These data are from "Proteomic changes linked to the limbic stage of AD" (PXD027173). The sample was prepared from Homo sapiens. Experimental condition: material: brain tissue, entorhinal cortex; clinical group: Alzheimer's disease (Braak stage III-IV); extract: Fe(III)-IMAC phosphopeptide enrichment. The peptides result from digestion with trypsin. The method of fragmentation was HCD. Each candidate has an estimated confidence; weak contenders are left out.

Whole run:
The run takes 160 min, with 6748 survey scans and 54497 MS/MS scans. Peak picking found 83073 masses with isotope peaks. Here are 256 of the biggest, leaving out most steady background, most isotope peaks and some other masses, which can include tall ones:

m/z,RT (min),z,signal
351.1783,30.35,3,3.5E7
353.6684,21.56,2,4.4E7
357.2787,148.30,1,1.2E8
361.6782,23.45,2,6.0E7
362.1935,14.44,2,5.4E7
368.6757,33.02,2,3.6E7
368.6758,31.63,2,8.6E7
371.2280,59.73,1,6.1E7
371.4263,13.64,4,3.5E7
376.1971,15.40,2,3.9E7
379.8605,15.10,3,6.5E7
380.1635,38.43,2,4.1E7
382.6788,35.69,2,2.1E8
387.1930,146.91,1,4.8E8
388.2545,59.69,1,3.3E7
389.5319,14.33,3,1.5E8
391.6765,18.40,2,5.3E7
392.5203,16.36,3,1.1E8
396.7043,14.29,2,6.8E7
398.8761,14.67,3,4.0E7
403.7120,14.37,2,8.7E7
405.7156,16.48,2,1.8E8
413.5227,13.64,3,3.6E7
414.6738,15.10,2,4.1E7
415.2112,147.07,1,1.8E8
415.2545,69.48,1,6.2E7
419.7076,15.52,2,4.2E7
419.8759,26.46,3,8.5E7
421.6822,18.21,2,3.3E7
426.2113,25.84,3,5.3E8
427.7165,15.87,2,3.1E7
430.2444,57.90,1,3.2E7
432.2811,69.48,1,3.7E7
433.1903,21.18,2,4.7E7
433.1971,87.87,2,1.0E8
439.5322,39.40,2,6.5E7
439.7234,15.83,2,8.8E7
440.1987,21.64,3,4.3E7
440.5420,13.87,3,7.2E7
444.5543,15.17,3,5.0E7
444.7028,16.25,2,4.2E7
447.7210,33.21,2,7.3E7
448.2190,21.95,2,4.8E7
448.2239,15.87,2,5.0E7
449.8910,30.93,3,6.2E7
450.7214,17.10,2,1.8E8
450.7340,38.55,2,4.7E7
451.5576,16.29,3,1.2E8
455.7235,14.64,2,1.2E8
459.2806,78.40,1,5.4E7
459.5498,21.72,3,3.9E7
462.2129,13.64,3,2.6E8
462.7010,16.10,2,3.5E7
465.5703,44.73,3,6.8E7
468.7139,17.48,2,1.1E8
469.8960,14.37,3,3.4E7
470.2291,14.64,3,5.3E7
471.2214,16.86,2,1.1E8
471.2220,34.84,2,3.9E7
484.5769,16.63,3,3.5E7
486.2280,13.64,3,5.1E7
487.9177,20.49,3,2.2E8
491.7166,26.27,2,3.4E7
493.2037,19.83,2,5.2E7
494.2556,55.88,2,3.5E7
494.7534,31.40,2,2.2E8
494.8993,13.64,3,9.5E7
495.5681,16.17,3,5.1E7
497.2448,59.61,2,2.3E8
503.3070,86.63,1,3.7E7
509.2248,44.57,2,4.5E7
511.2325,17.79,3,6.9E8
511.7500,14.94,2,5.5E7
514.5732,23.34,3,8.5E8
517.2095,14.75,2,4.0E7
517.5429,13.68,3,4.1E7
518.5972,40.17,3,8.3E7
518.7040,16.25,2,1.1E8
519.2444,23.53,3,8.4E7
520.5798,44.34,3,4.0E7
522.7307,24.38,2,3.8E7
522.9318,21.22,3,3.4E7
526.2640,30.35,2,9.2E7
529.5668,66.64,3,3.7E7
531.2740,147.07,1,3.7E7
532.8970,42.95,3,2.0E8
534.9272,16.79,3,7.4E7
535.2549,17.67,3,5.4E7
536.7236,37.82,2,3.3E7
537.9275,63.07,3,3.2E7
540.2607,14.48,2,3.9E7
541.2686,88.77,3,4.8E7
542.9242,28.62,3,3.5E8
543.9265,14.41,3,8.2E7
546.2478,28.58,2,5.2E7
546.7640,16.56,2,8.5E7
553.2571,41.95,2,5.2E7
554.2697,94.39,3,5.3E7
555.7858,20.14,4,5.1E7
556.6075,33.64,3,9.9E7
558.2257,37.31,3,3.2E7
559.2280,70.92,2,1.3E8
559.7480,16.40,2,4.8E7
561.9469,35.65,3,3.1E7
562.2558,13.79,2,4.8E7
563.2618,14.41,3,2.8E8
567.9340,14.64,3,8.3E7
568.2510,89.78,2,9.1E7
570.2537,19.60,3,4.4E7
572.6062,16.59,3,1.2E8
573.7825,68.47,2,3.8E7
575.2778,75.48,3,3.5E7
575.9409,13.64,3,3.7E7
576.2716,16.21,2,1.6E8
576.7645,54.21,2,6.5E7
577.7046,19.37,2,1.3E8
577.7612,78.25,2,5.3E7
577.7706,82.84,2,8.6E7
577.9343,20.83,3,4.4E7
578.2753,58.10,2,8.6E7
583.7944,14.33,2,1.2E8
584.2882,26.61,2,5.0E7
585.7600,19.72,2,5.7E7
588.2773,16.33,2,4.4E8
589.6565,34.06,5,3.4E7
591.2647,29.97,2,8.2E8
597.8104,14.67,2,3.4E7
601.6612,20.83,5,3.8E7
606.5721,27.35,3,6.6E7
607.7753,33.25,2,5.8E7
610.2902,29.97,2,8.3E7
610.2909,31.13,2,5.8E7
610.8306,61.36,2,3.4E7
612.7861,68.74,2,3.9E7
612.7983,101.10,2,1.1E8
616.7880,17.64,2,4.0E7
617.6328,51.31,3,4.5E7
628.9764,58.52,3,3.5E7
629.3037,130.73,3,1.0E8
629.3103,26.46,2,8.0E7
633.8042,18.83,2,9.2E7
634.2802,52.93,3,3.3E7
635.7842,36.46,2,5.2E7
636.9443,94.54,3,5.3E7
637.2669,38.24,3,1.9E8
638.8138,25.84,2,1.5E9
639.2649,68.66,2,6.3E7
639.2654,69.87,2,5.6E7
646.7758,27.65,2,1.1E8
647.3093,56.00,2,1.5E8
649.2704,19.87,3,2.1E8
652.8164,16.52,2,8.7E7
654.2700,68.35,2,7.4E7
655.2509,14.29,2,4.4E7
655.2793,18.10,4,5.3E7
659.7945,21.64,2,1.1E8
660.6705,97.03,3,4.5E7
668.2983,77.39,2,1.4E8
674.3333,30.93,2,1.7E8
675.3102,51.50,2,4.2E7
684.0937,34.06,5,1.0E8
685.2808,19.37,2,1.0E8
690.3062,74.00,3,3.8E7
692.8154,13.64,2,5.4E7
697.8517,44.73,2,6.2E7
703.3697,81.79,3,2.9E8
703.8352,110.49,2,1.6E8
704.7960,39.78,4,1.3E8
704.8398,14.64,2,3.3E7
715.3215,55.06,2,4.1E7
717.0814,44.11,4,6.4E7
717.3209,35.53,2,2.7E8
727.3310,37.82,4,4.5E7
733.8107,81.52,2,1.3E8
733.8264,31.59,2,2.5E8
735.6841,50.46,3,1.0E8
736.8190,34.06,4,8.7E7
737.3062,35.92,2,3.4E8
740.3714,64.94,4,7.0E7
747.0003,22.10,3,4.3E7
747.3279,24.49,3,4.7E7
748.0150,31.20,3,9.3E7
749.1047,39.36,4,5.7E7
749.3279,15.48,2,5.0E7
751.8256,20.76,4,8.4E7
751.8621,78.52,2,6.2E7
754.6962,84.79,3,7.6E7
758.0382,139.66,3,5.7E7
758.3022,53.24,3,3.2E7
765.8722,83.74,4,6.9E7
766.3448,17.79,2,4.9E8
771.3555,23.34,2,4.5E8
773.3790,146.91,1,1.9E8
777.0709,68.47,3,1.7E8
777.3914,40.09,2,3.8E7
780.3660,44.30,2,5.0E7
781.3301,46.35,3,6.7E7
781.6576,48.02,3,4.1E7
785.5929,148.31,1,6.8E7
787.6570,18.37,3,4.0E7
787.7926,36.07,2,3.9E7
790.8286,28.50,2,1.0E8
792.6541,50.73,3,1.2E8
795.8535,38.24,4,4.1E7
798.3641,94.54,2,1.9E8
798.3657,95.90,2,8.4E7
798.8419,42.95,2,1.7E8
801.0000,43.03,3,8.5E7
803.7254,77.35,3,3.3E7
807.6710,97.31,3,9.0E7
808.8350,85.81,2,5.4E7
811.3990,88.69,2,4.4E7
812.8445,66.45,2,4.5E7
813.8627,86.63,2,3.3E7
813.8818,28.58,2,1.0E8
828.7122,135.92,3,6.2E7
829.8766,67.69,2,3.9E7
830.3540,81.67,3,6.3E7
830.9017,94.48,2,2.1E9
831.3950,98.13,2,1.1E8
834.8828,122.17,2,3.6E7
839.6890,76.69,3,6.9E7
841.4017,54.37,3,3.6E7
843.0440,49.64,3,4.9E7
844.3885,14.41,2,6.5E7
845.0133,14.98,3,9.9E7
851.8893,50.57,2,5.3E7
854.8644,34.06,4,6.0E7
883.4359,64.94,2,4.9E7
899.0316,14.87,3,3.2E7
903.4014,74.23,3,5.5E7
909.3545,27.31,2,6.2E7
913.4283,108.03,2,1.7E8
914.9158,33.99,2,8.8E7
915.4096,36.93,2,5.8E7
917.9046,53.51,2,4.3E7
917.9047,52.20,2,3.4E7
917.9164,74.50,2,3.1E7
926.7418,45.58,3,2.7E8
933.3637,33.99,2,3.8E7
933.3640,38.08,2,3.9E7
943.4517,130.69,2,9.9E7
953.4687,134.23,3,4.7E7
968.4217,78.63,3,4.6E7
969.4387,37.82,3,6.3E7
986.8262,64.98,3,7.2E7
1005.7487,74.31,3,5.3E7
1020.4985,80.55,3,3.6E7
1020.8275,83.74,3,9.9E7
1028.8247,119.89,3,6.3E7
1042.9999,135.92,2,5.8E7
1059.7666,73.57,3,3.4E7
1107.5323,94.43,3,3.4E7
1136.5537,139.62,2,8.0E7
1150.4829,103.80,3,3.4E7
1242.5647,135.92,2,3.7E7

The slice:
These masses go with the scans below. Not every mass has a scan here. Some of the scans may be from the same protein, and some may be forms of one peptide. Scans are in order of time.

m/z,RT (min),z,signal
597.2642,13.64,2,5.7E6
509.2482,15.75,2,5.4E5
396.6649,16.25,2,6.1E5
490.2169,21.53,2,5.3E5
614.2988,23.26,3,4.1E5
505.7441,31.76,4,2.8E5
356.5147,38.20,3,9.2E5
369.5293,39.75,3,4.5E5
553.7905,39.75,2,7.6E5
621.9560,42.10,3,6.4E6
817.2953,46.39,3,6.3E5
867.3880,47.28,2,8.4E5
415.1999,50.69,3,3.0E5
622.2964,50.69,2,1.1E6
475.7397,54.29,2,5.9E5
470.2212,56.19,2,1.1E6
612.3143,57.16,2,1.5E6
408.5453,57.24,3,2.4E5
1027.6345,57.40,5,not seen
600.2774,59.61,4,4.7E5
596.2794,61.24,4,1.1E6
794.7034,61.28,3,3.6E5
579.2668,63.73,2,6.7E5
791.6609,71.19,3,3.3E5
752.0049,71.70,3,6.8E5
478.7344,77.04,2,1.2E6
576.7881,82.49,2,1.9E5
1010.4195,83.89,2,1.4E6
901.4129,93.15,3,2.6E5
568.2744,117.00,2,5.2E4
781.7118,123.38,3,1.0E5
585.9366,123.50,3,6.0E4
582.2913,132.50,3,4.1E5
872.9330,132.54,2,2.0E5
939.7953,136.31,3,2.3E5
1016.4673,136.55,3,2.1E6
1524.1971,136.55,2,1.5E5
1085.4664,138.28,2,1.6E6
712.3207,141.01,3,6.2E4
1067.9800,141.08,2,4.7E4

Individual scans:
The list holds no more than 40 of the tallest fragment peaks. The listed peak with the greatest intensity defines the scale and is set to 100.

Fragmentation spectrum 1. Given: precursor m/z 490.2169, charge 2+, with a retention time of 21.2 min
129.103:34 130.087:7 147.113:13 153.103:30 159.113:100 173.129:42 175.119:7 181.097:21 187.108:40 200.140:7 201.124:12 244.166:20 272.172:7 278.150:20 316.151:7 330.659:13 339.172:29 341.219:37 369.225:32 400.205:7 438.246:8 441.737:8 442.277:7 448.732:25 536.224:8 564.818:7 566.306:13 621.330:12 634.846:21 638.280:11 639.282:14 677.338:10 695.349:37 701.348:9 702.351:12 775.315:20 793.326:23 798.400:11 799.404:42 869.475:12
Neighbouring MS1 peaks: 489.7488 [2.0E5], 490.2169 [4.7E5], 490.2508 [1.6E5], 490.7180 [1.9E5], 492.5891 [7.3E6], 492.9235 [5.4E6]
Proposed sequence: SVEQS(ph)PPR
Est. probability: 99%
Source protein: Dapper homolog 3 (DACT3, Q96B18)
Peak assignments:
- a2, 159.113
- b2, 187.108
- y6-H3PO4, 695.349
- y3, 369.225
- y6, 793.326
- y6-H2O, 775.315
- y5-H3PO4, 566.306
- y4-H3PO4, 438.246
- y4, 536.224
- y2, 272.172
- y1, 175.119
- b3, 316.151

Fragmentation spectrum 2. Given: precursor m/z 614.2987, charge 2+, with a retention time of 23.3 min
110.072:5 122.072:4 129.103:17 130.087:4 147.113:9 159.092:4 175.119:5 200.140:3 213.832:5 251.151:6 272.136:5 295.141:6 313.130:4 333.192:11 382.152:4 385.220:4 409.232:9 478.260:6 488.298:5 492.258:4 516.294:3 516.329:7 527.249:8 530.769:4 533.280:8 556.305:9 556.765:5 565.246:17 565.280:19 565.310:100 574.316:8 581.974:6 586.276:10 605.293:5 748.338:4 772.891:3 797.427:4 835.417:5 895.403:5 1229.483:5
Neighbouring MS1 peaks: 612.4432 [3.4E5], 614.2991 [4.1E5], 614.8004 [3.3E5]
Proposed sequence: RDSKT(ph)NIWK
Est. probability: 50%
Competing matches: RDS(ph)KTNIWK 40%
Same sequence; the site is what is uncertain.
Source protein: Protein FAM171B (FAM171B, Q6P995)
Peak assignments (top candidate):
- precursor-H3PO4++, 565.310
- y1-H2O, 129.103
- y2, 333.192
- y1, 147.113
- y8-H2O++, 527.249
- precursor-H2O++, 605.293
- b2, 272.136
- b7, 895.403
- b7-H3PO4, 797.427
- y1-NH3, 130.087
- immonium W, 159.092
- b8-H3PO4++, 492.258

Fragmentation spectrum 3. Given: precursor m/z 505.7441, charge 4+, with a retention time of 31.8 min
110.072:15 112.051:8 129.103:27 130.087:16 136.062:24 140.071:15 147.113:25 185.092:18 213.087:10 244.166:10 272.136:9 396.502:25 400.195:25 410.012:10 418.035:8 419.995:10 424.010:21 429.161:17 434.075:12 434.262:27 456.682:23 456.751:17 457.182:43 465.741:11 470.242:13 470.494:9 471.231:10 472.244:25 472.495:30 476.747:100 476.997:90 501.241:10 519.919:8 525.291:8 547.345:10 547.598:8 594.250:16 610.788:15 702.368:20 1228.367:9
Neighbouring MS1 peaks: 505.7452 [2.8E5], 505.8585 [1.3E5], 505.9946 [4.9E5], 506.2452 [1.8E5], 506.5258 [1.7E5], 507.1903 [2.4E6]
Proposed sequence: RDQTT(ph)STTHIN(deam)HISTVK
Est. probability: 80%
Competing matches: something else 20%
Source protein: Protein FAM171B (FAM171B, Q6P995), if the peptide is right
Peak assignments:
- y4, 434.262
- y1-H2O, 129.103
- y1, 147.113
- b3, 400.195
- y1-NH3, 130.087
- immonium H, 110.072
- b4, 501.241
- y5, 547.345
- b2, 272.136
- y9++, 525.291

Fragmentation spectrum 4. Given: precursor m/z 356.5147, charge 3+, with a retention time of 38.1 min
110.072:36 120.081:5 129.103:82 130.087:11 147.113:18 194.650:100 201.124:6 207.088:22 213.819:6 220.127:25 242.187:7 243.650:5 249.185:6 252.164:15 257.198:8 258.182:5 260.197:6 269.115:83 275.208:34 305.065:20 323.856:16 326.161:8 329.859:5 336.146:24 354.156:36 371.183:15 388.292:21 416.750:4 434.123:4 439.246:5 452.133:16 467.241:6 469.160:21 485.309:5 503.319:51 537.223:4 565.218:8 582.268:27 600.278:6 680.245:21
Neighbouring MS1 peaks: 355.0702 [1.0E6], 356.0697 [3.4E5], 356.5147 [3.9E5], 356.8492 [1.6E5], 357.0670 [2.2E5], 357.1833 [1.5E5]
Proposed sequence: HS(ph)FIDLKK
Est. probability: 99%
Source protein: Protein FAM171B (FAM171B, Q6P995)
Peak assignments:
- y3++, 194.650
- y1-H2O, 129.103
- y4, 503.319
- immonium H, 110.072
- b3-H3PO4, 354.156
- y2, 275.208
- b5-H3PO4, 582.268
- b2-H3PO4, 207.088
- b5, 680.245
- y3, 388.292
- b2, 305.065
- y1, 147.113
- precursor-H3PO4+++, 323.856
- b3, 452.133
- y4++, 252.164
- y1-NH3, 130.087
- y2-H2O, 257.198
- b4, 565.218
- internal LK, 242.187
- b4-H3PO4, 467.241
- immonium F, 120.081
- y2-NH3, 258.182
- y4-NH3++, 243.650
- y4-H2O, 485.309
- b3-H2O, 434.123
- a4, 537.223
- y7-H3PO4++, 416.750

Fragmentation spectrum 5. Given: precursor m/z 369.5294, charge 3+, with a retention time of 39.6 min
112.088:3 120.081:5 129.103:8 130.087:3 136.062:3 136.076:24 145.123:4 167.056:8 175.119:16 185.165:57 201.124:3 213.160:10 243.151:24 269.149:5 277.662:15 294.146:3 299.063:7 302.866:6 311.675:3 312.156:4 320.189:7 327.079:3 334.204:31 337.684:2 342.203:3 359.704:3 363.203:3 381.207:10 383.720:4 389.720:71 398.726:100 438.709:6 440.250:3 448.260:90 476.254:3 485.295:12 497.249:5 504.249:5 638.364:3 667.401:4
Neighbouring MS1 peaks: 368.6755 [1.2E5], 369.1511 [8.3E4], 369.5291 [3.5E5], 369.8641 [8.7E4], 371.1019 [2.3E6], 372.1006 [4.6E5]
Proposed sequence: LVELS(ph)PGRR
Est. probability: 99%
Source protein: Afadin (AFDN, P55196)
Peak assignments:
- y7-H3PO4++, 398.726
- y8-H3PO4++, 448.260
- a2, 185.165
- y6-H3PO4++, 334.204
- y4++, 243.151
- y1, 175.119
- y5-H3PO4++, 277.662
- y4, 485.295
- b2, 213.160
- y7-H2O++, 438.709
- y8++, 497.249
- y6-H3PO4, 667.401
- b3, 342.203
- immonium R-NH3, 112.088

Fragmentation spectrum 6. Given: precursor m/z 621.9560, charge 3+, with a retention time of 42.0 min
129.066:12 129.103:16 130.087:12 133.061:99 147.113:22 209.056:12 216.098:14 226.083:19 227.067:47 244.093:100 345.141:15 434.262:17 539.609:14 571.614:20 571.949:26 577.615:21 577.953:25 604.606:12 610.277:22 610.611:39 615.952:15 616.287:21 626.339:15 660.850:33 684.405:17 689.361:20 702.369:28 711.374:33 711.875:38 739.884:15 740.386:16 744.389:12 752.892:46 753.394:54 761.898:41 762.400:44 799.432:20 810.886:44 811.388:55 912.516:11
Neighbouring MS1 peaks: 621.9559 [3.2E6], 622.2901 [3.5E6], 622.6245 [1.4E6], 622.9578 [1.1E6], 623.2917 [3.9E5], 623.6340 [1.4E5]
Proposed sequence: DQTT(ph)STTHIN(deam)HISTVK
Est. probability: 70%
Competing matches: something else 30%
Source protein: Protein FAM171B (FAM171B, Q6P995), if the peptide is right
Peak assignments:
- b2, 244.093
- y14++ isotope, 811.388
- b2-NH3, 227.067
- y14-H3PO4++ isotope, 762.400
- y14++, 810.886
- y14-H3PO4++, 761.898
- y13-H3PO4++ isotope, 711.875
- y13-H3PO4++, 711.374
- y12-H2O++, 660.850
- b11-H3PO4++, 610.277
- y1, 147.113
- precursor-H2O+++ isotope, 616.287
- y7, 799.432
- b2-H2O, 226.083
- y6, 684.405
- y4, 434.262
- y1-H2O, 129.103
- precursor-H2O+++, 615.952
- b3, 345.141
- y11++, 626.339
- a2, 216.098
- y1-NH3, 130.087
- y8, 912.516

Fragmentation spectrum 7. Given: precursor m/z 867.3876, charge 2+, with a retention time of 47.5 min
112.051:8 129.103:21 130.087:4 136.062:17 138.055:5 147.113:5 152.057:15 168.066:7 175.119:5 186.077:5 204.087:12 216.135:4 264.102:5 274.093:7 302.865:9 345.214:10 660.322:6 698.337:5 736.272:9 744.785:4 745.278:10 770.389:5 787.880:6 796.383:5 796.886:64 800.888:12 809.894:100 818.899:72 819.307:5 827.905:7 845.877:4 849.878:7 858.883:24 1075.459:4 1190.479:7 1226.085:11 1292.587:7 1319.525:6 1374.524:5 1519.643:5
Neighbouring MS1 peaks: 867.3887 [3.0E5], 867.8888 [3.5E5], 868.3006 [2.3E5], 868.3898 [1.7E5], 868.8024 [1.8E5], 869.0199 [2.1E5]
Proposed sequence: KSTVEDFEANTS(ph)PTK
Est. probability: 65%
Competing matches: KSTVEDFEANT(ph)SPTK 20%; something else 15%
Same sequence; the site is what is uncertain.
Source protein: Protein FAM171B (FAM171B, Q6P995)
Peak assignments (top candidate):
- precursor-NH3++, 858.883
- y1-H2O, 129.103
- y3, 345.214
- b6, 660.322
- y1, 147.113
- y1-NH3, 130.087
- b2, 216.135

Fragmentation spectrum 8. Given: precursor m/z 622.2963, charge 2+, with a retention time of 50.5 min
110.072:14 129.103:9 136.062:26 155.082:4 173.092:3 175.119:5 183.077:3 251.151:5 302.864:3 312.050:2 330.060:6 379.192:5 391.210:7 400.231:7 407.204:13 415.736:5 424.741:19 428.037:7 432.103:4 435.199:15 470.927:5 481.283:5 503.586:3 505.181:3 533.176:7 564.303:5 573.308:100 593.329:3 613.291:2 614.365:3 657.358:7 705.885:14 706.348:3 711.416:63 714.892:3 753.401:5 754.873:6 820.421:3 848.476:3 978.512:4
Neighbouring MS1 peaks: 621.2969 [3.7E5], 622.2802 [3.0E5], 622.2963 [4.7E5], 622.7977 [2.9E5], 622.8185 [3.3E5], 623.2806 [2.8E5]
Proposed sequence: S(ph)DLHPTLPAGR
Est. probability: 99%
Source protein: Cell cycle control protein 50A (TMEM30A, Q9NV96)
Peak assignments:
- precursor-H3PO4++, 573.308
- y7, 711.416
- y8++, 424.741
- b4-H3PO4, 435.199
- immonium H, 110.072
- y4, 400.231
- b4, 533.176
- y8-H2O++, 415.736
- y1, 175.119
- internal LH, 251.151
- y9++, 481.283
- y6, 614.365
- a4, 505.181
- y8, 848.476
- precursor-H2O++, 613.291

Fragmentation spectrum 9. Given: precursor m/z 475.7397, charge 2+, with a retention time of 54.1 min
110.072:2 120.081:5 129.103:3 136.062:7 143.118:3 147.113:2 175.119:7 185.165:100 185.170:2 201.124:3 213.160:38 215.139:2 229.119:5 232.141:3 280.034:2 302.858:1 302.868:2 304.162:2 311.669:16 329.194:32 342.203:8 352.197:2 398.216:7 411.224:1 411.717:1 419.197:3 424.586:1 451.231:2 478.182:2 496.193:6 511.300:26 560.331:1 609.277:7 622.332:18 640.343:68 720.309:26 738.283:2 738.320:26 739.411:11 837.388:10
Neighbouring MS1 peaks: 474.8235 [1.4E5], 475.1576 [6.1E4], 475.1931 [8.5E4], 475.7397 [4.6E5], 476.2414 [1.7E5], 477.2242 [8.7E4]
Compared with scan 5, the neutral mass is about 156.10 Da lighter. The peaks in common include scan 5's b2, b3 and y1. Moved by the same mass, divided by the ion's charge: scan 5's y4 to 329.194 (y3 here), y8++ to 419.197 (y7++ here).
Proposed sequence: LVELS(ph)PGR
Est. probability: 99%
Source protein: Afadin (AFDN, P55196)
Peak assignments:
- a2, 185.165
- y6-H3PO4, 640.343
- b2, 213.160
- y3, 329.194
- y6-H2O, 720.309
- y5-H3PO4, 511.300
- y6, 738.320
- y7-H3PO4, 739.411
- y7, 837.388
- b3, 342.203
- y4-H3PO4, 398.216
- y1, 175.119
- y5, 609.277
- y4, 496.193
- internal VE, 229.119
- y2, 232.141
- internal VE-CO, 201.124
- y7++, 419.197
- y4-H2O, 478.182

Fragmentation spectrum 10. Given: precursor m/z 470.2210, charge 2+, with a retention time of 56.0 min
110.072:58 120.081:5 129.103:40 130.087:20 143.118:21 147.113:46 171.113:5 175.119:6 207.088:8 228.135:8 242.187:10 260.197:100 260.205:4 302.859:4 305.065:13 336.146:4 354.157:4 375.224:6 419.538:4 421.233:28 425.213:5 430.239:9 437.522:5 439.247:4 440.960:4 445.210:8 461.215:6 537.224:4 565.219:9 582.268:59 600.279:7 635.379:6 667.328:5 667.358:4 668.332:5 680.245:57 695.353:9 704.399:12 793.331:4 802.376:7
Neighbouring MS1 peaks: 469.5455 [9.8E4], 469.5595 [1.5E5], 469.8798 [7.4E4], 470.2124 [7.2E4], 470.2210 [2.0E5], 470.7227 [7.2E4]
Against scan 4, this peptide measures about 128.09 Da lighter. Shared peaks include scan 4's b2, b4, b5 and y1. Shifted by that mass: that scan's y3 to 260.197 (y2 here), y4 to 375.224 (y3 here).
Proposed sequence: HS(ph)FIDLK
Est. probability: 70%
Competing matches: HS(ph)FLDLK 30%
The I/L forms fit the peaks equally well.
Source protein: Protein FAM171B (FAM171B, Q6P995) (or a close relative)
Peak assignments (top candidate):
- y2, 260.197
- b5-H3PO4, 582.268
- immonium H, 110.072
- b5, 680.245
- y1, 147.113
- y1-H2O, 129.103
- precursor-H3PO4++, 421.233
- y1-NH3, 130.087
- b2, 305.065
- y6-H3PO4, 704.399
- y2-H2O, 242.187
- b6-H3PO4, 695.353
- b4, 565.219
- b2-H3PO4, 207.088
- y6, 802.376
- y5, 635.379
- precursor-H2O++, 461.215
- y3, 375.224
- immonium F, 120.081
- a4, 537.224
- b3-H3PO4, 354.157
- b6, 793.331

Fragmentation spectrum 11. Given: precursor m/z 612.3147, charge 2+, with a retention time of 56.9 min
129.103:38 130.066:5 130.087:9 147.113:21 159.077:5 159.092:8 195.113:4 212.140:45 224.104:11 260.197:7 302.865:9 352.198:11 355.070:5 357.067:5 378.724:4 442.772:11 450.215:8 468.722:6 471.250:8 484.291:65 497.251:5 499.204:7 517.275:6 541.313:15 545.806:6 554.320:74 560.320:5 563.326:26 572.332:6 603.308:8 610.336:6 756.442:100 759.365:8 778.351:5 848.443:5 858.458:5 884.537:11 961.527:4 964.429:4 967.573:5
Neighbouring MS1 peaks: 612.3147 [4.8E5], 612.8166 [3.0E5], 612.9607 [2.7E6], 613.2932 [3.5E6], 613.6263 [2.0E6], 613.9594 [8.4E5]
Proposed sequence: GTT(ph)KPVNWLK
Est. probability: 98%
Source protein: Cell cycle control protein 50A (TMEM30A, Q9NV96)
Peak assignments:
- y6, 756.442
- y8-H3PO4++, 484.291
- y1-H2O, 129.103
- precursor-H3PO4++, 563.326
- y1, 147.113
- y7++, 442.772
- y7, 884.537
- y1-NH3, 130.087
- immonium W, 159.092
- precursor-H2O++, 603.308
- y2, 260.197
- internal PVNWL, 610.336
- y8-H3PO4, 967.573
- y4, 560.320
- b7, 778.351
- b2, 159.077
- internal PVNW, 497.251
- b8, 964.429
- y6++, 378.724

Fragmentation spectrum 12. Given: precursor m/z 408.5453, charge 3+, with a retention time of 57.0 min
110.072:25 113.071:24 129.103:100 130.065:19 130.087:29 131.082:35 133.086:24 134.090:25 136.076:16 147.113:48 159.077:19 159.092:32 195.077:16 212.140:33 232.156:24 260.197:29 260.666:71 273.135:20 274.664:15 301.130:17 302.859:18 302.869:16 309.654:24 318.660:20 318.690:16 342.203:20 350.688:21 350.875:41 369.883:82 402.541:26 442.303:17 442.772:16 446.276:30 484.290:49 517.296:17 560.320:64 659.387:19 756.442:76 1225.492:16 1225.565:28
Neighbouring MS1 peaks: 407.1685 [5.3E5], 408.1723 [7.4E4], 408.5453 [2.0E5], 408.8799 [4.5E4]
The same neutral mass as scan 11, in a different charge state and at about the same time. Recurring here: that scan's b2, y1, y2, y4, y6 and y7++.
Proposed sequence: GTT(ph)KPVNWLK
Est. probability: 98%
Source protein: Cell cycle control protein 50A (TMEM30A, Q9NV96)
Peak assignments:
- y1-H2O, 129.103
- y6, 756.442
- y4, 560.320
- y8-H3PO4++, 484.290
- y1, 147.113
- a2, 131.082
- immonium W, 159.092
- y3, 446.276
- y1-NH3, 130.087
- y2, 260.197
- precursor-H2O+++, 402.541
- b2, 159.077
- y5, 659.387
- y7++, 442.772

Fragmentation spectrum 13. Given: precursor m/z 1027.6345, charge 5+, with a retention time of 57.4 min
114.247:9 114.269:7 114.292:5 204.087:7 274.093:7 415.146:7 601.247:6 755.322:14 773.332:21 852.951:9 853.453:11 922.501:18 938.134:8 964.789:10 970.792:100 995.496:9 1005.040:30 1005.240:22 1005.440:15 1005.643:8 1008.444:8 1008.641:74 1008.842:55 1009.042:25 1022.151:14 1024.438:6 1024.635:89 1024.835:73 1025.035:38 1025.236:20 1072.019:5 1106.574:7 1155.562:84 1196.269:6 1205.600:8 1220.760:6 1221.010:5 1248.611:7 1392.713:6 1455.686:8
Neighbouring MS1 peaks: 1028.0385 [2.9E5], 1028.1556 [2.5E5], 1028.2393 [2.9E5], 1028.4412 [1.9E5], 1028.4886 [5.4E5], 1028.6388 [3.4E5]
Proposed sequence: unidentified

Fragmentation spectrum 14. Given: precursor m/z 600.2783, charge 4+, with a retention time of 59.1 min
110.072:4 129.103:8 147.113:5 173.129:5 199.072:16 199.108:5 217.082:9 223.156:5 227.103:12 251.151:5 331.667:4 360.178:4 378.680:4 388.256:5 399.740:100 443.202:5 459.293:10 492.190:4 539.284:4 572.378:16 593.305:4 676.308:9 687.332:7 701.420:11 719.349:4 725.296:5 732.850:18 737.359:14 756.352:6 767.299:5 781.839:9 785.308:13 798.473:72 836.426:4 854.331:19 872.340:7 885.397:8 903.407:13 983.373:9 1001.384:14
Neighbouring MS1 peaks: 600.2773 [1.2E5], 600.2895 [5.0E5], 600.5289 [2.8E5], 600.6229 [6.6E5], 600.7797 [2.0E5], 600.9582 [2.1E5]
Proposed sequence: HILDGGSGVIM(ox)EHPGEES(ph)PGRK
Est. probability: 90%
Source protein: Protein FAM171B (FAM171B, Q6P995)
Peak assignments:
- y13-H3PO4++, 732.850
- b8, 737.359
- y16++, 903.407
- y12-H3PO4++, 676.308
- y13++, 781.839
- y1-H2O, 129.103
- a2, 223.156
- y12++, 725.296
- b2, 251.151
- y1, 147.113
- b6, 593.305
- immonium H, 110.072
- b8-H2O++, 360.178
- b9, 836.426
- b8-H2O, 719.349
- b7-H2O++, 331.667

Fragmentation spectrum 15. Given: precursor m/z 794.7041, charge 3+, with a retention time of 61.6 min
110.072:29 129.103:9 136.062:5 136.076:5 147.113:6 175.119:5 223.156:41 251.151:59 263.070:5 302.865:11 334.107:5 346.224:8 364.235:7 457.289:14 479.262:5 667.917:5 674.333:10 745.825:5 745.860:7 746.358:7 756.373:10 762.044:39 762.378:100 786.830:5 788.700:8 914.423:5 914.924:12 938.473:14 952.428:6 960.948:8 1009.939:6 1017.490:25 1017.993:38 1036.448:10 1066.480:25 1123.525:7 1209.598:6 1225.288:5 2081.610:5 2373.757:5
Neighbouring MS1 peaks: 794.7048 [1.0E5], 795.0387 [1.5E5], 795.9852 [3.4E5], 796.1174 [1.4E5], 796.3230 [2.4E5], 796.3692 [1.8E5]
Proposed sequence: HILDGGSGVIMEHPGEES(ph)PGRK
Est. probability: 90%
Source protein: Protein FAM171B (FAM171B, Q6P995)
Peak assignments:
- precursor-H3PO4+++ isotope, 762.378
- b2, 251.151
- a2, 223.156
- precursor-H3PO4+++, 762.044
- y20-H3PO4++ isotope, 1017.993
- immonium H, 110.072
- y20++, 1066.480
- y20-H3PO4++, 1017.490
- y4, 457.289
- y9-H3PO4, 938.473
- y9, 1036.448
- y1-H2O, 129.103
- b3-H2O, 346.224
- precursor-H2O+++, 788.700
- y19-H3PO4++, 960.948
- b3, 364.235
- y1, 147.113
- y18++, 952.428
- y19++, 1009.939
- b12, 1209.598
- b18-H3PO4++, 914.423
- b4, 479.262

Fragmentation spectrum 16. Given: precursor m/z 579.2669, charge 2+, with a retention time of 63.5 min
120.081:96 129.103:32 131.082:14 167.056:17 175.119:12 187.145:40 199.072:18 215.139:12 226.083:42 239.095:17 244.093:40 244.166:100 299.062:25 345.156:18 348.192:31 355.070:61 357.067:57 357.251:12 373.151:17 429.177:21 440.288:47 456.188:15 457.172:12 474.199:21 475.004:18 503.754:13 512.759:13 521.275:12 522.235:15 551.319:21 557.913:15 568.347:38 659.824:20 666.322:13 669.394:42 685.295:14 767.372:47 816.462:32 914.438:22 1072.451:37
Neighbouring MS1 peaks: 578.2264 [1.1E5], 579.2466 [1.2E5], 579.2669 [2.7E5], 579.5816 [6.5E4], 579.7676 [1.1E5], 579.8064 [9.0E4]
Proposed sequence: ENFTQT(ph)LPK
Est. probability: 99%
Source protein: Protein FAM171B (FAM171B, Q6P995)
Peak assignments:
- y2, 244.166
- immonium F, 120.081
- y6, 767.372
- y4-H3PO4, 440.288
- y6-H3PO4, 669.394
- b2-H2O, 226.083
- b2, 244.093
- y5-H3PO4, 568.347
- y7-H3PO4, 816.462
- y1-H2O, 129.103
- y7, 914.438
- b4-H2O, 474.199
- b3-H2O, 373.151
- y5, 666.322
- y3, 357.251

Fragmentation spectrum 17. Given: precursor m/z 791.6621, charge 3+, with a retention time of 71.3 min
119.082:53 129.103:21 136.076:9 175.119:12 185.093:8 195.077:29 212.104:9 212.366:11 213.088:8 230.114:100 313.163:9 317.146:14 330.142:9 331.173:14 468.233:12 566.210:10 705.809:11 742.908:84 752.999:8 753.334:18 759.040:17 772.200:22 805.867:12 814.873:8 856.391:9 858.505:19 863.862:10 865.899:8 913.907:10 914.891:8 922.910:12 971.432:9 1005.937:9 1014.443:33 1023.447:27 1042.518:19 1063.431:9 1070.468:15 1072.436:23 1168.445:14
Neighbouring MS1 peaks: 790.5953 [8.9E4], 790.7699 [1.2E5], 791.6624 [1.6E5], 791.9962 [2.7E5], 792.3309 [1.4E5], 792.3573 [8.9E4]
Proposed sequence: TQSNDTSLDSGVDMNELHSS(ph)R
Est. probability: 55%
Competing matches: TQSNDTSLDSGVDMNELHS(ph)SR 35%
Same sequence; the site is what is uncertain.
Source protein: Protein FAM171B (FAM171B, Q6P995)
Peak assignments (top candidate):
- b2, 230.114
- y19-H3PO4++, 1023.447
- y19++, 1072.436
- y9-H3PO4, 1070.468
- y3-H3PO4, 331.173
- y9, 1168.445
- b3, 317.146
- y17-H3PO4++, 922.910
- y1, 175.119
- y4-H3PO4, 468.233
- y4, 566.210
- y15++, 863.862
- b2-H2O, 212.104
- internal QSN, 330.142
- y19-H2O++, 1063.431
- b2-NH3, 213.088
- y15-H3PO4++, 814.873

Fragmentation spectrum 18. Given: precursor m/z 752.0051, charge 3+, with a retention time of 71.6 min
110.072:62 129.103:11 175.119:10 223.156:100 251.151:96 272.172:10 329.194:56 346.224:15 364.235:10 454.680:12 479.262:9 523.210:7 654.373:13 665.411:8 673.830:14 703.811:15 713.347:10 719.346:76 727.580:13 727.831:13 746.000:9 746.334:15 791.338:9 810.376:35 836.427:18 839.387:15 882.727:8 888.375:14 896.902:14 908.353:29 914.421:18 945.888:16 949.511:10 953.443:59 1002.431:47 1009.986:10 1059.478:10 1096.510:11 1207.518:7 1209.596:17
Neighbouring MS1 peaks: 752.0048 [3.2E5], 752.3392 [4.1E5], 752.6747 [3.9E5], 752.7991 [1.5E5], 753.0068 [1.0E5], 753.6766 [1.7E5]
Against scan 15, this peptide measures about 128.10 Da lighter. Shared peaks include that scan's b2, b3, b4 and b12. Moved by the same mass, divided by the ion's charge: scan 15's y4 to 329.194 (y3 here), y9 to 908.353 (y8 here), y18++ to 888.375 (y17++ here), y19++ to 945.888 (y18++ here), y20++ to 1002.431 (y19++ here).
Proposed sequence: HILDGGSGVIMEHPGEES(ph)PGR
Est. probability: 99%
Source protein: Protein FAM171B (FAM171B, Q6P995)
Peak assignments:
- a2, 223.156
- b2, 251.151
- precursor-H3PO4+++, 719.346
- immonium H, 110.072
- y19-H3PO4++, 953.443
- y3, 329.194
- y19++, 1002.431
- y8-H3PO4, 810.376
- y8, 908.353
- b18-H3PO4++, 914.421
- b9, 836.427
- b12, 1209.596
- y18++, 945.888
- y17-H3PO4++, 839.387
- precursor-NH3+++, 746.334
- b3-H2O, 346.224
- y17++, 888.375
- y18-H3PO4++, 896.902
- b13++, 673.830
- y8++, 454.680
- b10, 949.511
- y1, 175.119
- b14-H2O++, 713.347
- y20-H3PO4++, 1009.986
- b3, 364.235
- precursor-H2O+++, 746.000
- b4, 479.262
- y9++, 523.210
- y11-H3PO4, 1207.518

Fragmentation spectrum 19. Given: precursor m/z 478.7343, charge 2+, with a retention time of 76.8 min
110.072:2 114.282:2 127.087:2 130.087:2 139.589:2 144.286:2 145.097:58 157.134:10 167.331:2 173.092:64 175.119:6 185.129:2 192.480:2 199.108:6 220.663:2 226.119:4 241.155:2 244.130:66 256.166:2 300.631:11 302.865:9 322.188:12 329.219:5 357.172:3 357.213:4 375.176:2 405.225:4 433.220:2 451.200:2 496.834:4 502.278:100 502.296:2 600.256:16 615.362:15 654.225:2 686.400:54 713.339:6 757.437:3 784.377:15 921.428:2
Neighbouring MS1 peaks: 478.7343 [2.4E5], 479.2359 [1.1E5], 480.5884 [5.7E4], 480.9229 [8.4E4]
Proposed sequence: TAALPT(ph)FR
Est. probability: 99%
Source protein: Cell cycle control protein 50A (TMEM30A, Q9NV96) (or a close relative)
Peak assignments:
- y4-H3PO4, 502.278
- b3, 244.130
- b2, 173.092
- a2, 145.097
- y6-H3PO4, 686.400
- y4, 600.256
- y6, 784.377
- y5-H3PO4, 615.362
- y2, 322.188
- y4++, 300.631
- internal AL-CO, 157.134
- y1, 175.119
- y5, 713.339
- a4, 329.219
- y3-H3PO4, 405.225
- b4, 357.213
- b3-H2O, 226.119
- y5++, 357.172
- y7-H3PO4, 757.437
- internal AL, 185.129
- internal AAL, 256.166

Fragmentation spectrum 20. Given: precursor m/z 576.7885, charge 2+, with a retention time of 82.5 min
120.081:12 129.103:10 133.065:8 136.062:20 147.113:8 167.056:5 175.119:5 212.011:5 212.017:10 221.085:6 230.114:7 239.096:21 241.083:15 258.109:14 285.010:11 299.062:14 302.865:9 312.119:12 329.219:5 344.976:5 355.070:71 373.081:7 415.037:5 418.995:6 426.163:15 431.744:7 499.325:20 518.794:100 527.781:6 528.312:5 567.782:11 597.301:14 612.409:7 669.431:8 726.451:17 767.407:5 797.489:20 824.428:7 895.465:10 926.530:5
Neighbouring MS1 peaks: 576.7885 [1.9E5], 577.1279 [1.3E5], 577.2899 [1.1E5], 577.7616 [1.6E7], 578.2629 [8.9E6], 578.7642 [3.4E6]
Proposed sequence: QEAGGLGIS(ph)IK
Est. probability: 99%
Source protein: Beta-2-syntrophin (SNTB2, Q13425)
Peak assignments:
- y9-H3PO4, 797.489
- y5-H3PO4, 499.325
- y8-H3PO4, 726.451
- b5-NH3, 426.163
- b2-NH3, 241.083
- y5, 597.301
- b2, 258.109
- b3-NH3, 312.119
- precursor-H2O++, 567.782
- y1-H2O, 129.103
- y9, 895.465
- y1, 147.113
- y7-H3PO4, 669.431
- y8, 824.428
- a2, 230.114
- y6-H3PO4, 612.409
- y3-H3PO4, 329.219
- y10-H3PO4, 926.530
- y7, 767.407

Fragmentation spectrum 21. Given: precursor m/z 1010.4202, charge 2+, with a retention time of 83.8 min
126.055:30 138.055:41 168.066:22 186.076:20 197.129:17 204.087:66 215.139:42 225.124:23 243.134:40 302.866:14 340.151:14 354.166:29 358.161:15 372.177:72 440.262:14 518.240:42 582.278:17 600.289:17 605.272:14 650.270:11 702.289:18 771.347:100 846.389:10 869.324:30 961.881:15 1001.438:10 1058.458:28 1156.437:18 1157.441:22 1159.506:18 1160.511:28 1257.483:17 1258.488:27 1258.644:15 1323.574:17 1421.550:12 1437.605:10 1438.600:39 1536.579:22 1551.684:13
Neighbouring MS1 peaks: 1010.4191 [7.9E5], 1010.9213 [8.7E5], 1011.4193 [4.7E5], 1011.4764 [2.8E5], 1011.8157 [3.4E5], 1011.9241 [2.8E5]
Proposed sequence: EIEIDYTGTEPS(ph)SPC(cam)NK
Est. probability: 85%
Competing matches: EIEIDYTGTEPSS(ph)PC(cam)NK 15%
Same sequence; the site is what is uncertain.
Source protein: Cell cycle control protein 50A (TMEM30A, Q9NV96)
Peak assignments (top candidate):
- y7-H3PO4, 771.347
- b3, 372.177
- y4, 518.240
- a2, 215.139
- b2, 243.134
- y7, 869.324
- b3-H2O, 354.166
- y10-H3PO4, 1058.458
- b2-H2O, 225.124
- y10 isotope, 1157.441
- y10, 1156.437
- y11-H3PO4, 1159.506
- b5, 600.289
- b5-H2O, 582.278
- y11, 1257.483
- internal EID, 358.161
- internal EID-H2O, 340.151
- y5, 605.272
- y9-H3PO4, 1001.438
- y13-H3PO4, 1437.605
- b7-H2O, 846.389

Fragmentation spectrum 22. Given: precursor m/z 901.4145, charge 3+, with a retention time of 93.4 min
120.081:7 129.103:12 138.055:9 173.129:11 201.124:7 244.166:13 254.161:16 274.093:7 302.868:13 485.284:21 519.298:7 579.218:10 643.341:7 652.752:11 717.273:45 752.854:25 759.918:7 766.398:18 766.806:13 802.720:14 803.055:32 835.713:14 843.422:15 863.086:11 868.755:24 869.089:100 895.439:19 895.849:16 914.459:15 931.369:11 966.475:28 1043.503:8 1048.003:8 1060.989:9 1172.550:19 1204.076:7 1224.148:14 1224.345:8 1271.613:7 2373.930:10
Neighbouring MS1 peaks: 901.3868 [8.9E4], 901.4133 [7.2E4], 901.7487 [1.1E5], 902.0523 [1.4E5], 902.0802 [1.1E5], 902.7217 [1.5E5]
Proposed sequence: T(ph)PSELHNDNFSLSTIAEGSHPNVR
Est. probability: 45%
Competing matches: TPS(ph)ELHNDNFSLSTIAEGSHPNVR 10%; something else 45%
Same sequence; the site is what is uncertain.
Source protein: Chondroitin sulfate proteoglycan 5 (CSPG5, O95196), if the peptide is right
Peak assignments (top candidate):
- y9, 966.475
- precursor-H3PO4+++, 868.755
- y4, 485.284
- y8, 895.439
- y7, 766.398
- b11-H2O++, 652.752
- y19++, 1048.003
- y22-NH3++, 1204.076
- immonium F, 120.081

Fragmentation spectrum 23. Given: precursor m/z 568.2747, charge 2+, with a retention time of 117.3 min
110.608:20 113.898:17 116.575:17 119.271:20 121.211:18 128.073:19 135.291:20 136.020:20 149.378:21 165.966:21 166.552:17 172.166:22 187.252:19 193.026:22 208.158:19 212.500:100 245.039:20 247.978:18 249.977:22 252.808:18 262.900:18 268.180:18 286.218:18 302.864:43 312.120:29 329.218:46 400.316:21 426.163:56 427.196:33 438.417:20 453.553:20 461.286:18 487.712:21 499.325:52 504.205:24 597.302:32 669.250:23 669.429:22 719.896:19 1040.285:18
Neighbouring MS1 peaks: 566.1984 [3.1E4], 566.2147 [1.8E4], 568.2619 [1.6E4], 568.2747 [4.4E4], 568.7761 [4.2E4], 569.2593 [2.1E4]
Proposed sequence: (pyro)-QEAGGLGIS(ph)IK
Est. probability: 99%
Source protein: Beta-2-syntrophin (SNTB2, Q13425)
Peak assignments:
- b5, 426.163
- y5-H3PO4, 499.325
- y3-H3PO4, 329.218
- y3, 427.196
- y5, 597.302
- b3, 312.120
- y7-H3PO4, 669.429

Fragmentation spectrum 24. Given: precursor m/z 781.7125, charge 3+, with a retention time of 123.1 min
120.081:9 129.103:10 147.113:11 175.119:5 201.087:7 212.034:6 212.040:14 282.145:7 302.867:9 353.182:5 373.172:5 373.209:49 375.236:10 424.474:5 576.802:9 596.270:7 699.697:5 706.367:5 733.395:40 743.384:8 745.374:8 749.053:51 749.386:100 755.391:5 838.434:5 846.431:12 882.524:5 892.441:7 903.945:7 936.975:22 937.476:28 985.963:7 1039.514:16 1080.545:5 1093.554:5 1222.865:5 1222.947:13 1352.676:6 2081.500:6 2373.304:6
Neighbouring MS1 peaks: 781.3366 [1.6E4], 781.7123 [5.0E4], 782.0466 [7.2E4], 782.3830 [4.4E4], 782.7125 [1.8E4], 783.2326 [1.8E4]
Proposed sequence: AGS(ph)LKDPEIAELFFKEDPEK
Est. probability: 99%
Source protein: Serine/threonine-protein kinase TAO1 (TAOK1, Q7L7X3)
Peak assignments:
- precursor-H3PO4+++ isotope, 749.386
- precursor-H3PO4+++, 749.053
- y3, 373.209
- b17-H3PO4++ isotope, 937.476
- b17-H3PO4++, 936.975
- y8, 1039.514
- y14++, 846.431
- y1, 147.113
- y1-H2O, 129.103
- immonium F, 120.081
- y9++, 576.802
- y6, 745.374
- internal AE, 201.087
- y15++, 903.945
- y7, 892.441
- b11++, 596.270
- b17++, 985.963
- y11, 1352.676
- internal KED, 373.172
- b11-H3PO4, 1093.554

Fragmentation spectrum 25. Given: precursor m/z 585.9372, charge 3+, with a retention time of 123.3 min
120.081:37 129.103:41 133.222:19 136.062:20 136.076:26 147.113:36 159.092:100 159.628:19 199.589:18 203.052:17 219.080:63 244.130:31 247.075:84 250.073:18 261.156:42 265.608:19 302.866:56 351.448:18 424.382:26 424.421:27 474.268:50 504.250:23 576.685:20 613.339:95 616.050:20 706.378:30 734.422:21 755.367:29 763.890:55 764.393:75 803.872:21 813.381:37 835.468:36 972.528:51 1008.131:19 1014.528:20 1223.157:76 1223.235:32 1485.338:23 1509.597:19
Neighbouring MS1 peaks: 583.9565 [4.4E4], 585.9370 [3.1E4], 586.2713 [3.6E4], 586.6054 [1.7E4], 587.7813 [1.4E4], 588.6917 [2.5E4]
Proposed sequence: MDWGT(ph)LHTFIGGVNK
Est. probability: 99%
Source protein: Gap junction beta-6 protein (GJB6, O95452)
Peak assignments:
- immonium W, 159.092
- y12-H3PO4++, 613.339
- b2, 247.075
- y14-H3PO4++ isotope, 764.393
- a2, 219.080
- y14-H3PO4++, 763.890
- y9, 972.528
- y5, 474.268
- y2, 261.156
- y1-H2O, 129.103
- immonium F, 120.081
- y1, 147.113
- y8, 835.468
- y2-NH3, 244.130
- y13-H3PO4++, 706.378
- y13++, 755.367
- y7, 734.422
- y14-H2O++, 803.872

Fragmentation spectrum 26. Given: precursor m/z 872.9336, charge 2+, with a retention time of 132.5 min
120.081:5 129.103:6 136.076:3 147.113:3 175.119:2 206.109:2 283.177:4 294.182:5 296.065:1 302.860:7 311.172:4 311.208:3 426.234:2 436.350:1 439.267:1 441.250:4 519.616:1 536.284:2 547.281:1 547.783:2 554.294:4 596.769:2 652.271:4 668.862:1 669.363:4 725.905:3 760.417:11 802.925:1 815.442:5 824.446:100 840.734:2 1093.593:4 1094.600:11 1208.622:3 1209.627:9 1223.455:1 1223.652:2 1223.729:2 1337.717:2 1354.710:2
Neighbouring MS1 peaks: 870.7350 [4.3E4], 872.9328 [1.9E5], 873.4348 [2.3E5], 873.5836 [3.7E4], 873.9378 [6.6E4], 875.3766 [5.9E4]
Against scan 24, the neutral mass is about 598.26 Da lighter. Recurring here: scan 24's y1. Moved by the same mass: scan 24's y7 to 294.182 (y2 here), y8 to 441.250 (y3 here).
Proposed sequence: AGS(ph)LKDPEIAELFFK
Est. probability: 99%
Source protein: Serine/threonine-protein kinase TAO1 (TAOK1, Q7L7X3)
Peak assignments:
- y1-H2O, 129.103
- y2, 294.182
- immonium F, 120.081
- b6-H3PO4, 554.294
- y9, 1093.593
- b4-H3PO4, 311.172
- y3, 441.250
- b6, 652.271
- y1, 147.113
- y10, 1208.622
- b11-H3PO4++ isotope, 547.783
- b11-H3PO4++, 547.281
- b5-H3PO4, 439.267
- y11++, 668.862
- b3, 296.065

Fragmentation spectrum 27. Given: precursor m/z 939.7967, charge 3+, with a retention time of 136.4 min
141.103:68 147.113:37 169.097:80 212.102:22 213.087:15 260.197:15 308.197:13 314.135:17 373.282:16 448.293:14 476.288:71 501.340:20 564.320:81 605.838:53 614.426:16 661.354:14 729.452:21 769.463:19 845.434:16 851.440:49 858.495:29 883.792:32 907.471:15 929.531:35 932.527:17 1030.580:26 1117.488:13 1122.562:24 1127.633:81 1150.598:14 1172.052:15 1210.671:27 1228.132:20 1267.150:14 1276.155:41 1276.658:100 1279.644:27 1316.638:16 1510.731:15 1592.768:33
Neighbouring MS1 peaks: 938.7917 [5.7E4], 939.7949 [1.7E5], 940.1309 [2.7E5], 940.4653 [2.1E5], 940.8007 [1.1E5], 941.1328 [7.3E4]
Proposed sequence: APPPLPPVYSMETET(ph)PTAEDIQLLK
Est. probability: 95%
Source protein: Serine/threonine-protein phosphatase 2A 56 kDa regulatory subunit delta isoform (PPP2R5D, Q14738)
Peak assignments:
- y23-H3PO4++ isotope, 1276.658
- y10++, 564.320
- y10, 1127.633
- b2, 169.097
- b5, 476.288
- a2, 141.103
- y11-H3PO4++, 605.838
- y23-H3PO4++, 1276.155
- y1, 147.113
- y8, 929.531
- b15-H3PO4, 1592.768
- y7, 858.495
- y11-H3PO4, 1210.671
- b12, 1279.644
- y9, 1030.580
- y20-H3PO4++, 1122.562
- y6, 729.452
- y4, 501.340
- b8, 769.463
- b9, 932.527
- y3, 373.282
- y5, 614.426
- y23-NH3++, 1316.638
- y2, 260.197
- a5, 448.293
- b11, 1150.598
- internal PPL, 308.197

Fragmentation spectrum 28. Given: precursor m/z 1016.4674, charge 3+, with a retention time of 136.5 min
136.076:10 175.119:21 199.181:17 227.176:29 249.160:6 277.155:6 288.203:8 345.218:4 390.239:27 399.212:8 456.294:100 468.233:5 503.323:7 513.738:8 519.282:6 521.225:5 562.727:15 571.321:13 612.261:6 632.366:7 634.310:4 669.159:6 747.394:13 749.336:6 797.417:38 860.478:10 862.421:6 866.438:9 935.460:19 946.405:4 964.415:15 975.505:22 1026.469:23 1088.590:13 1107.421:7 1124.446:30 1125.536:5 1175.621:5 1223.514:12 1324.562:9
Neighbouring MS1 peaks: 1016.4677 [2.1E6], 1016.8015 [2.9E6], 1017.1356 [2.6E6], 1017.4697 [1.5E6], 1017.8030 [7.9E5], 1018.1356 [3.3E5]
Proposed sequence: ILYLEDLDLSSSESGTTVC(cam)S(ph)PEDPALR
Est. probability: 99%
Source protein: Protein FAM171B (FAM171B, Q6P995)
Peak assignments:
- y4, 456.294
- y7, 797.417
- y9, 1124.446
- b2, 227.176
- b3, 390.239
- y9-H3PO4, 1026.469
- b8, 975.505
- y1, 175.119
- a2, 199.181
- y9++, 562.727
- y8, 964.415
- y5, 571.321
- b6, 747.394
- b9, 1088.590
- y10, 1223.514
- b7, 860.478
- immonium Y, 136.076
- y8-H3PO4, 866.438
- y11, 1324.562
- y2, 288.203
- y7++, 399.212
- y9-H3PO4++, 513.738
- b4, 503.323
- b5, 632.366
- y9-NH3, 1107.421
- y5-H2O++, 277.155
- internal LYLE, 519.282
- y10++, 612.261
- internal YLED, 521.225
- y10-H3PO4, 1125.536
- b10, 1175.621
- y8-H2O, 946.405

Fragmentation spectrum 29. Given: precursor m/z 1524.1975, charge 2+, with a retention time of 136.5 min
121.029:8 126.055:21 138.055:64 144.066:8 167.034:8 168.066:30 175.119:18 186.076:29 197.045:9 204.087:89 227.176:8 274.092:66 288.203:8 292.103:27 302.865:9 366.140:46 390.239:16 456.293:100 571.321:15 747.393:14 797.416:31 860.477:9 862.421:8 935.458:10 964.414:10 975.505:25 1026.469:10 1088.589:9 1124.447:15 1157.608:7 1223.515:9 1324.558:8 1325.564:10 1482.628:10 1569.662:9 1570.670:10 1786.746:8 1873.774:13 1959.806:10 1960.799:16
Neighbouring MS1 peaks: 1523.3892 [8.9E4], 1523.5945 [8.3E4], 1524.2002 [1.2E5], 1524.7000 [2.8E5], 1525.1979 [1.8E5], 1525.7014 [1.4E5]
Same neutral mass as scan 28, at another charge and at about the same time. Shared peaks include that scan's y2, y4, y5, y7, y8, y9, y10 and y11.
Proposed sequence: ILYLEDLDLSSSESGTTVC(cam)S(ph)PEDPALR
Est. probability: 99%
Source protein: Protein FAM171B (FAM171B, Q6P995)
Peak assignments:
- y4, 456.293
- y7, 797.416
- b8, 975.505
- y1, 175.119
- b3, 390.239
- y18 isotope, 1960.799
- y9, 1124.447
- y5, 571.321
- b6, 747.393
- y14 isotope, 1570.670
- y8, 964.414
- y9-H3PO4, 1026.469
- y13, 1482.628
- y18, 1959.806
- y11 isotope, 1325.564
- y14, 1569.662
- y10, 1223.515
- b9, 1088.589
- b7, 860.477
- y2, 288.203
- y11, 1324.558
- b2, 227.176
- b10-H2O, 1157.608

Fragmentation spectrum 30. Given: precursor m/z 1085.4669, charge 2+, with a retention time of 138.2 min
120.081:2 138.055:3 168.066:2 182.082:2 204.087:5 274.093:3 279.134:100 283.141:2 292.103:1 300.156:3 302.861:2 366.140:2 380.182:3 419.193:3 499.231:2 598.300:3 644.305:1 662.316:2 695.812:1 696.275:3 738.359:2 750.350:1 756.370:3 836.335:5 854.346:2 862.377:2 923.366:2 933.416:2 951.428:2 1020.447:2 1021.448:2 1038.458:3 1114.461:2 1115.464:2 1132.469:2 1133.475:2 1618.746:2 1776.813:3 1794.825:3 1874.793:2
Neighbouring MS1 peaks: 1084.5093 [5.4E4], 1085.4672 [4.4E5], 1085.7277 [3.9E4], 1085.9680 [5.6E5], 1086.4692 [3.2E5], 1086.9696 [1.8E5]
Proposed sequence: LADFGSASMASPANS(ph)FVGTPY
Est. probability: 85%
Competing matches: something else 15%
Source protein: Serine/threonine-protein kinase TAO1 (TAOK1, Q7L7X3) (or a close relative)
Peak assignments:
- y2, 279.134
- y4-H2O, 419.193
- b11, 1038.458
- b3, 300.156
- y3, 380.182
- internal PANS(ph)FV, 696.275
- y10 isotope, 1133.475
- y10-H2O isotope, 1115.464
- immonium F, 120.081
- y10, 1132.469
- y10-H2O, 1114.461
- b10, 951.428
- internal PAN, 283.141
- b10-H2O, 933.416
- b9-H2O, 862.377
- b11-H2O, 1020.447
- b7, 662.316
- y1, 182.082
- b7-H2O, 644.305

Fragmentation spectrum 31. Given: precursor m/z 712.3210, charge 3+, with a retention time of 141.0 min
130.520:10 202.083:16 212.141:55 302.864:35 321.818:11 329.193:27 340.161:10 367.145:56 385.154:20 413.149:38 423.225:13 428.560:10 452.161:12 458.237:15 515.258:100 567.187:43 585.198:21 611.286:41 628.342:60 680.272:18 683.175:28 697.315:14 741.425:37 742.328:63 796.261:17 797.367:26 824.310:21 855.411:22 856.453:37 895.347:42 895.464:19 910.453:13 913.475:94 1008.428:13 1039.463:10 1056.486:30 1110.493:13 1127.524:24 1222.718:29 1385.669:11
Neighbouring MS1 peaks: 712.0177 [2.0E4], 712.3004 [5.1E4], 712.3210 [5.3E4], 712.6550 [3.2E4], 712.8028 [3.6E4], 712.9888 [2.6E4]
Proposed sequence: VPS(ph)TETEALASNLMGMFEK
Est. probability: 45%
Competing matches: VPST(ph)ETEALASNLMGMFEK 20%; VPSTET(ph)EALASNLMGMFEK 20%
Same sequence; the site is what is uncertain.
Source protein: Rab GDP dissociation inhibitor alpha (GDI1, P31150)
Peak assignments (top candidate):
- y6, 742.328
- b8, 895.347
- y5, 611.286
- y9, 1056.486
- b8-H3PO4, 797.367
- y10, 1127.524
- y7, 855.411
- b7, 824.310
- b9, 1008.428
- y3, 423.225
- y10-NH3, 1110.493
- b9-H3PO4, 910.453
- y9-NH3, 1039.463

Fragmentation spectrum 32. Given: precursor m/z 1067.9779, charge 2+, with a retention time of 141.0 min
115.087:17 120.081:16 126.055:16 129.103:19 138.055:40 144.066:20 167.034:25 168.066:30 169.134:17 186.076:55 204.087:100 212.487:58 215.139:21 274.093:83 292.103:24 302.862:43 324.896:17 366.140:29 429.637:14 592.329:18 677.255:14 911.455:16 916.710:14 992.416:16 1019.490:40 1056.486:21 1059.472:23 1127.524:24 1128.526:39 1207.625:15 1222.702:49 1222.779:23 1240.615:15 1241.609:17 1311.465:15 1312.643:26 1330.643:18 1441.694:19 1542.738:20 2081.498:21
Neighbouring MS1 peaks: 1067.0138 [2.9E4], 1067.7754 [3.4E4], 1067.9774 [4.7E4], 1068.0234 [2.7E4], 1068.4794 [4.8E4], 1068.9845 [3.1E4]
Proposed sequence: VPS(ph)TETEALASNLMGMFEK
Est. probability: 25%
Competing matches: VPST(ph)ETEALASNLMGMFEK 20%; VPSTET(ph)EALASNLMGMFEK 15%; something else 40%
Same sequence; the site is what is uncertain.
Source protein: Rab GDP dissociation inhibitor alpha (GDI1, P31150), if the peptide is right
Peak assignments (top candidate):
- y10, 1127.524
- precursor-NH3++, 1059.472
- y9, 1056.486
- y1-H2O, 129.103
- a2, 169.134
- y11 isotope, 1241.609
- immonium F, 120.081
- y11, 1240.615
- b6-H2O, 677.255

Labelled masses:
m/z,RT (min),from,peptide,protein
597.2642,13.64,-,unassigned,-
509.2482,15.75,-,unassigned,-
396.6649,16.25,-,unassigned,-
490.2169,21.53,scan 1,SVEQS(ph)PPR,DACT3
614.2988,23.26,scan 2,RDSKT(ph)NIWK (site uncertain),FAM171B
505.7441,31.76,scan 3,RDQTT(ph)STTHIN(deam)HISTVK (uncertain),"FAM171B, if the peptide is right"
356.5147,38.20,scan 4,HS(ph)FIDLKK,FAM171B
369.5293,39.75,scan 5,LVELS(ph)PGRR,AFDN
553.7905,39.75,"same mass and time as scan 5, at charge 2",LVELS(ph)PGRR,AFDN
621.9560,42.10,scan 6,DQTT(ph)STTHIN(deam)HISTVK (uncertain),"FAM171B, if the peptide is right"
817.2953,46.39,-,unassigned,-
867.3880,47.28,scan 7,KSTVEDFEANTS(ph)PTK (site uncertain),FAM171B
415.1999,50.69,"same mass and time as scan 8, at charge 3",S(ph)DLHPTLPAGR,TMEM30A
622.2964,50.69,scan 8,S(ph)DLHPTLPAGR,TMEM30A
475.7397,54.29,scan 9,LVELS(ph)PGR,AFDN
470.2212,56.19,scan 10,HS(ph)FIDLK (I or L uncertain),FAM171B (or a close relative)
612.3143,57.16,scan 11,GTT(ph)KPVNWLK,TMEM30A
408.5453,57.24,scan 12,GTT(ph)KPVNWLK,TMEM30A
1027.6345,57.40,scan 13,unassigned,-
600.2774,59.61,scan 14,HILDGGSGVIM(ox)EHPGEES(ph)PGRK,FAM171B
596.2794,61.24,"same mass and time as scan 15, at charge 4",HILDGGSGVIMEHPGEES(ph)PGRK,FAM171B
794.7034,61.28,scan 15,HILDGGSGVIMEHPGEES(ph)PGRK,FAM171B
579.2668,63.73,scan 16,ENFTQT(ph)LPK,FAM171B
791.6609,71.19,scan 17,TQSNDTSLDSGVDMNELHSS(ph)R (site uncertain),FAM171B
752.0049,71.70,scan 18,HILDGGSGVIMEHPGEES(ph)PGR,FAM171B
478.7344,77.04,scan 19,TAALPT(ph)FR,TMEM30A (or a close relative)
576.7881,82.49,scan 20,QEAGGLGIS(ph)IK,SNTB2
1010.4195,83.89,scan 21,EIEIDYTGTEPS(ph)SPC(cam)NK (site uncertain),TMEM30A
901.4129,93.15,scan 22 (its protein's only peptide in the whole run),T(ph)PSELHNDNFSLSTIAEGSHPNVR (only a guess),"CSPG5, if the peptide is right (rests on one peptide)"
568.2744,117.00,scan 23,(pyro)-QEAGGLGIS(ph)IK,SNTB2
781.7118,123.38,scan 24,AGS(ph)LKDPEIAELFFKEDPEK,TAOK1
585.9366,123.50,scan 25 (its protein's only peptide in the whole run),MDWGT(ph)LHTFIGGVNK,GJB6 (rests on one peptide)
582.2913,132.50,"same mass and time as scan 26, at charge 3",AGS(ph)LKDPEIAELFFK,TAOK1
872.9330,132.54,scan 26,AGS(ph)LKDPEIAELFFK,TAOK1
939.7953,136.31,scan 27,APPPLPPVYSMETET(ph)PTAEDIQLLK,PPP2R5D
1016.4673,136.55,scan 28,ILYLEDLDLSSSESGTTVC(cam)S(ph)PEDPALR,FAM171B
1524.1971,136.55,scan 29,ILYLEDLDLSSSESGTTVC(cam)S(ph)PEDPALR,FAM171B
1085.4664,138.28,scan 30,LADFGSASMASPANS(ph)FVGTPY,TAOK1 (or a close relative)
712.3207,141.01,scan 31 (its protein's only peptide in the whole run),VPS(ph)TETEALASNLMGMFEK (site uncertain),GDI1 (rests on one peptide)
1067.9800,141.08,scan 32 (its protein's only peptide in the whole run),VPS(ph)TETEALASNLMGMFEK (only a guess),"GDI1, if the peptide is right (rests on one peptide)"

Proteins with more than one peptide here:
- Scans 2, 4, 7, 10, 14, 15, 16, 17, 18, 28 and 29: 9 peptides of Protein FAM171B (FAM171B, Q6P995). These scans cover residues 580-588, 687-694, 698-718, 735-797 and 807-815 of its 826 residues. 1 of the peptides could also come from a close relative. Scans 3 and 6 may belong here too.
- Scans 5 and 9: 2 peptides of Afadin (AFDN, P55196). These scans cover residues 387-395 of its 1824 residues.
- Scans 8, 11, 12, 19 and 21: 4 peptides of Cell cycle control protein 50A (TMEM30A, Q9NV96). These scans cover residues 77-93, 229-238, 263-270 and 280-290 of its 361 residues. 1 of the peptides could also come from a close relative.
- Scans 24, 26 and 30: 3 peptides of Serine/threonine-protein kinase TAO1 (TAOK1, Q7L7X3). These scans cover residues 7-26 and 167-187 of its 1001 residues. 1 of the peptides could also come from a close relative.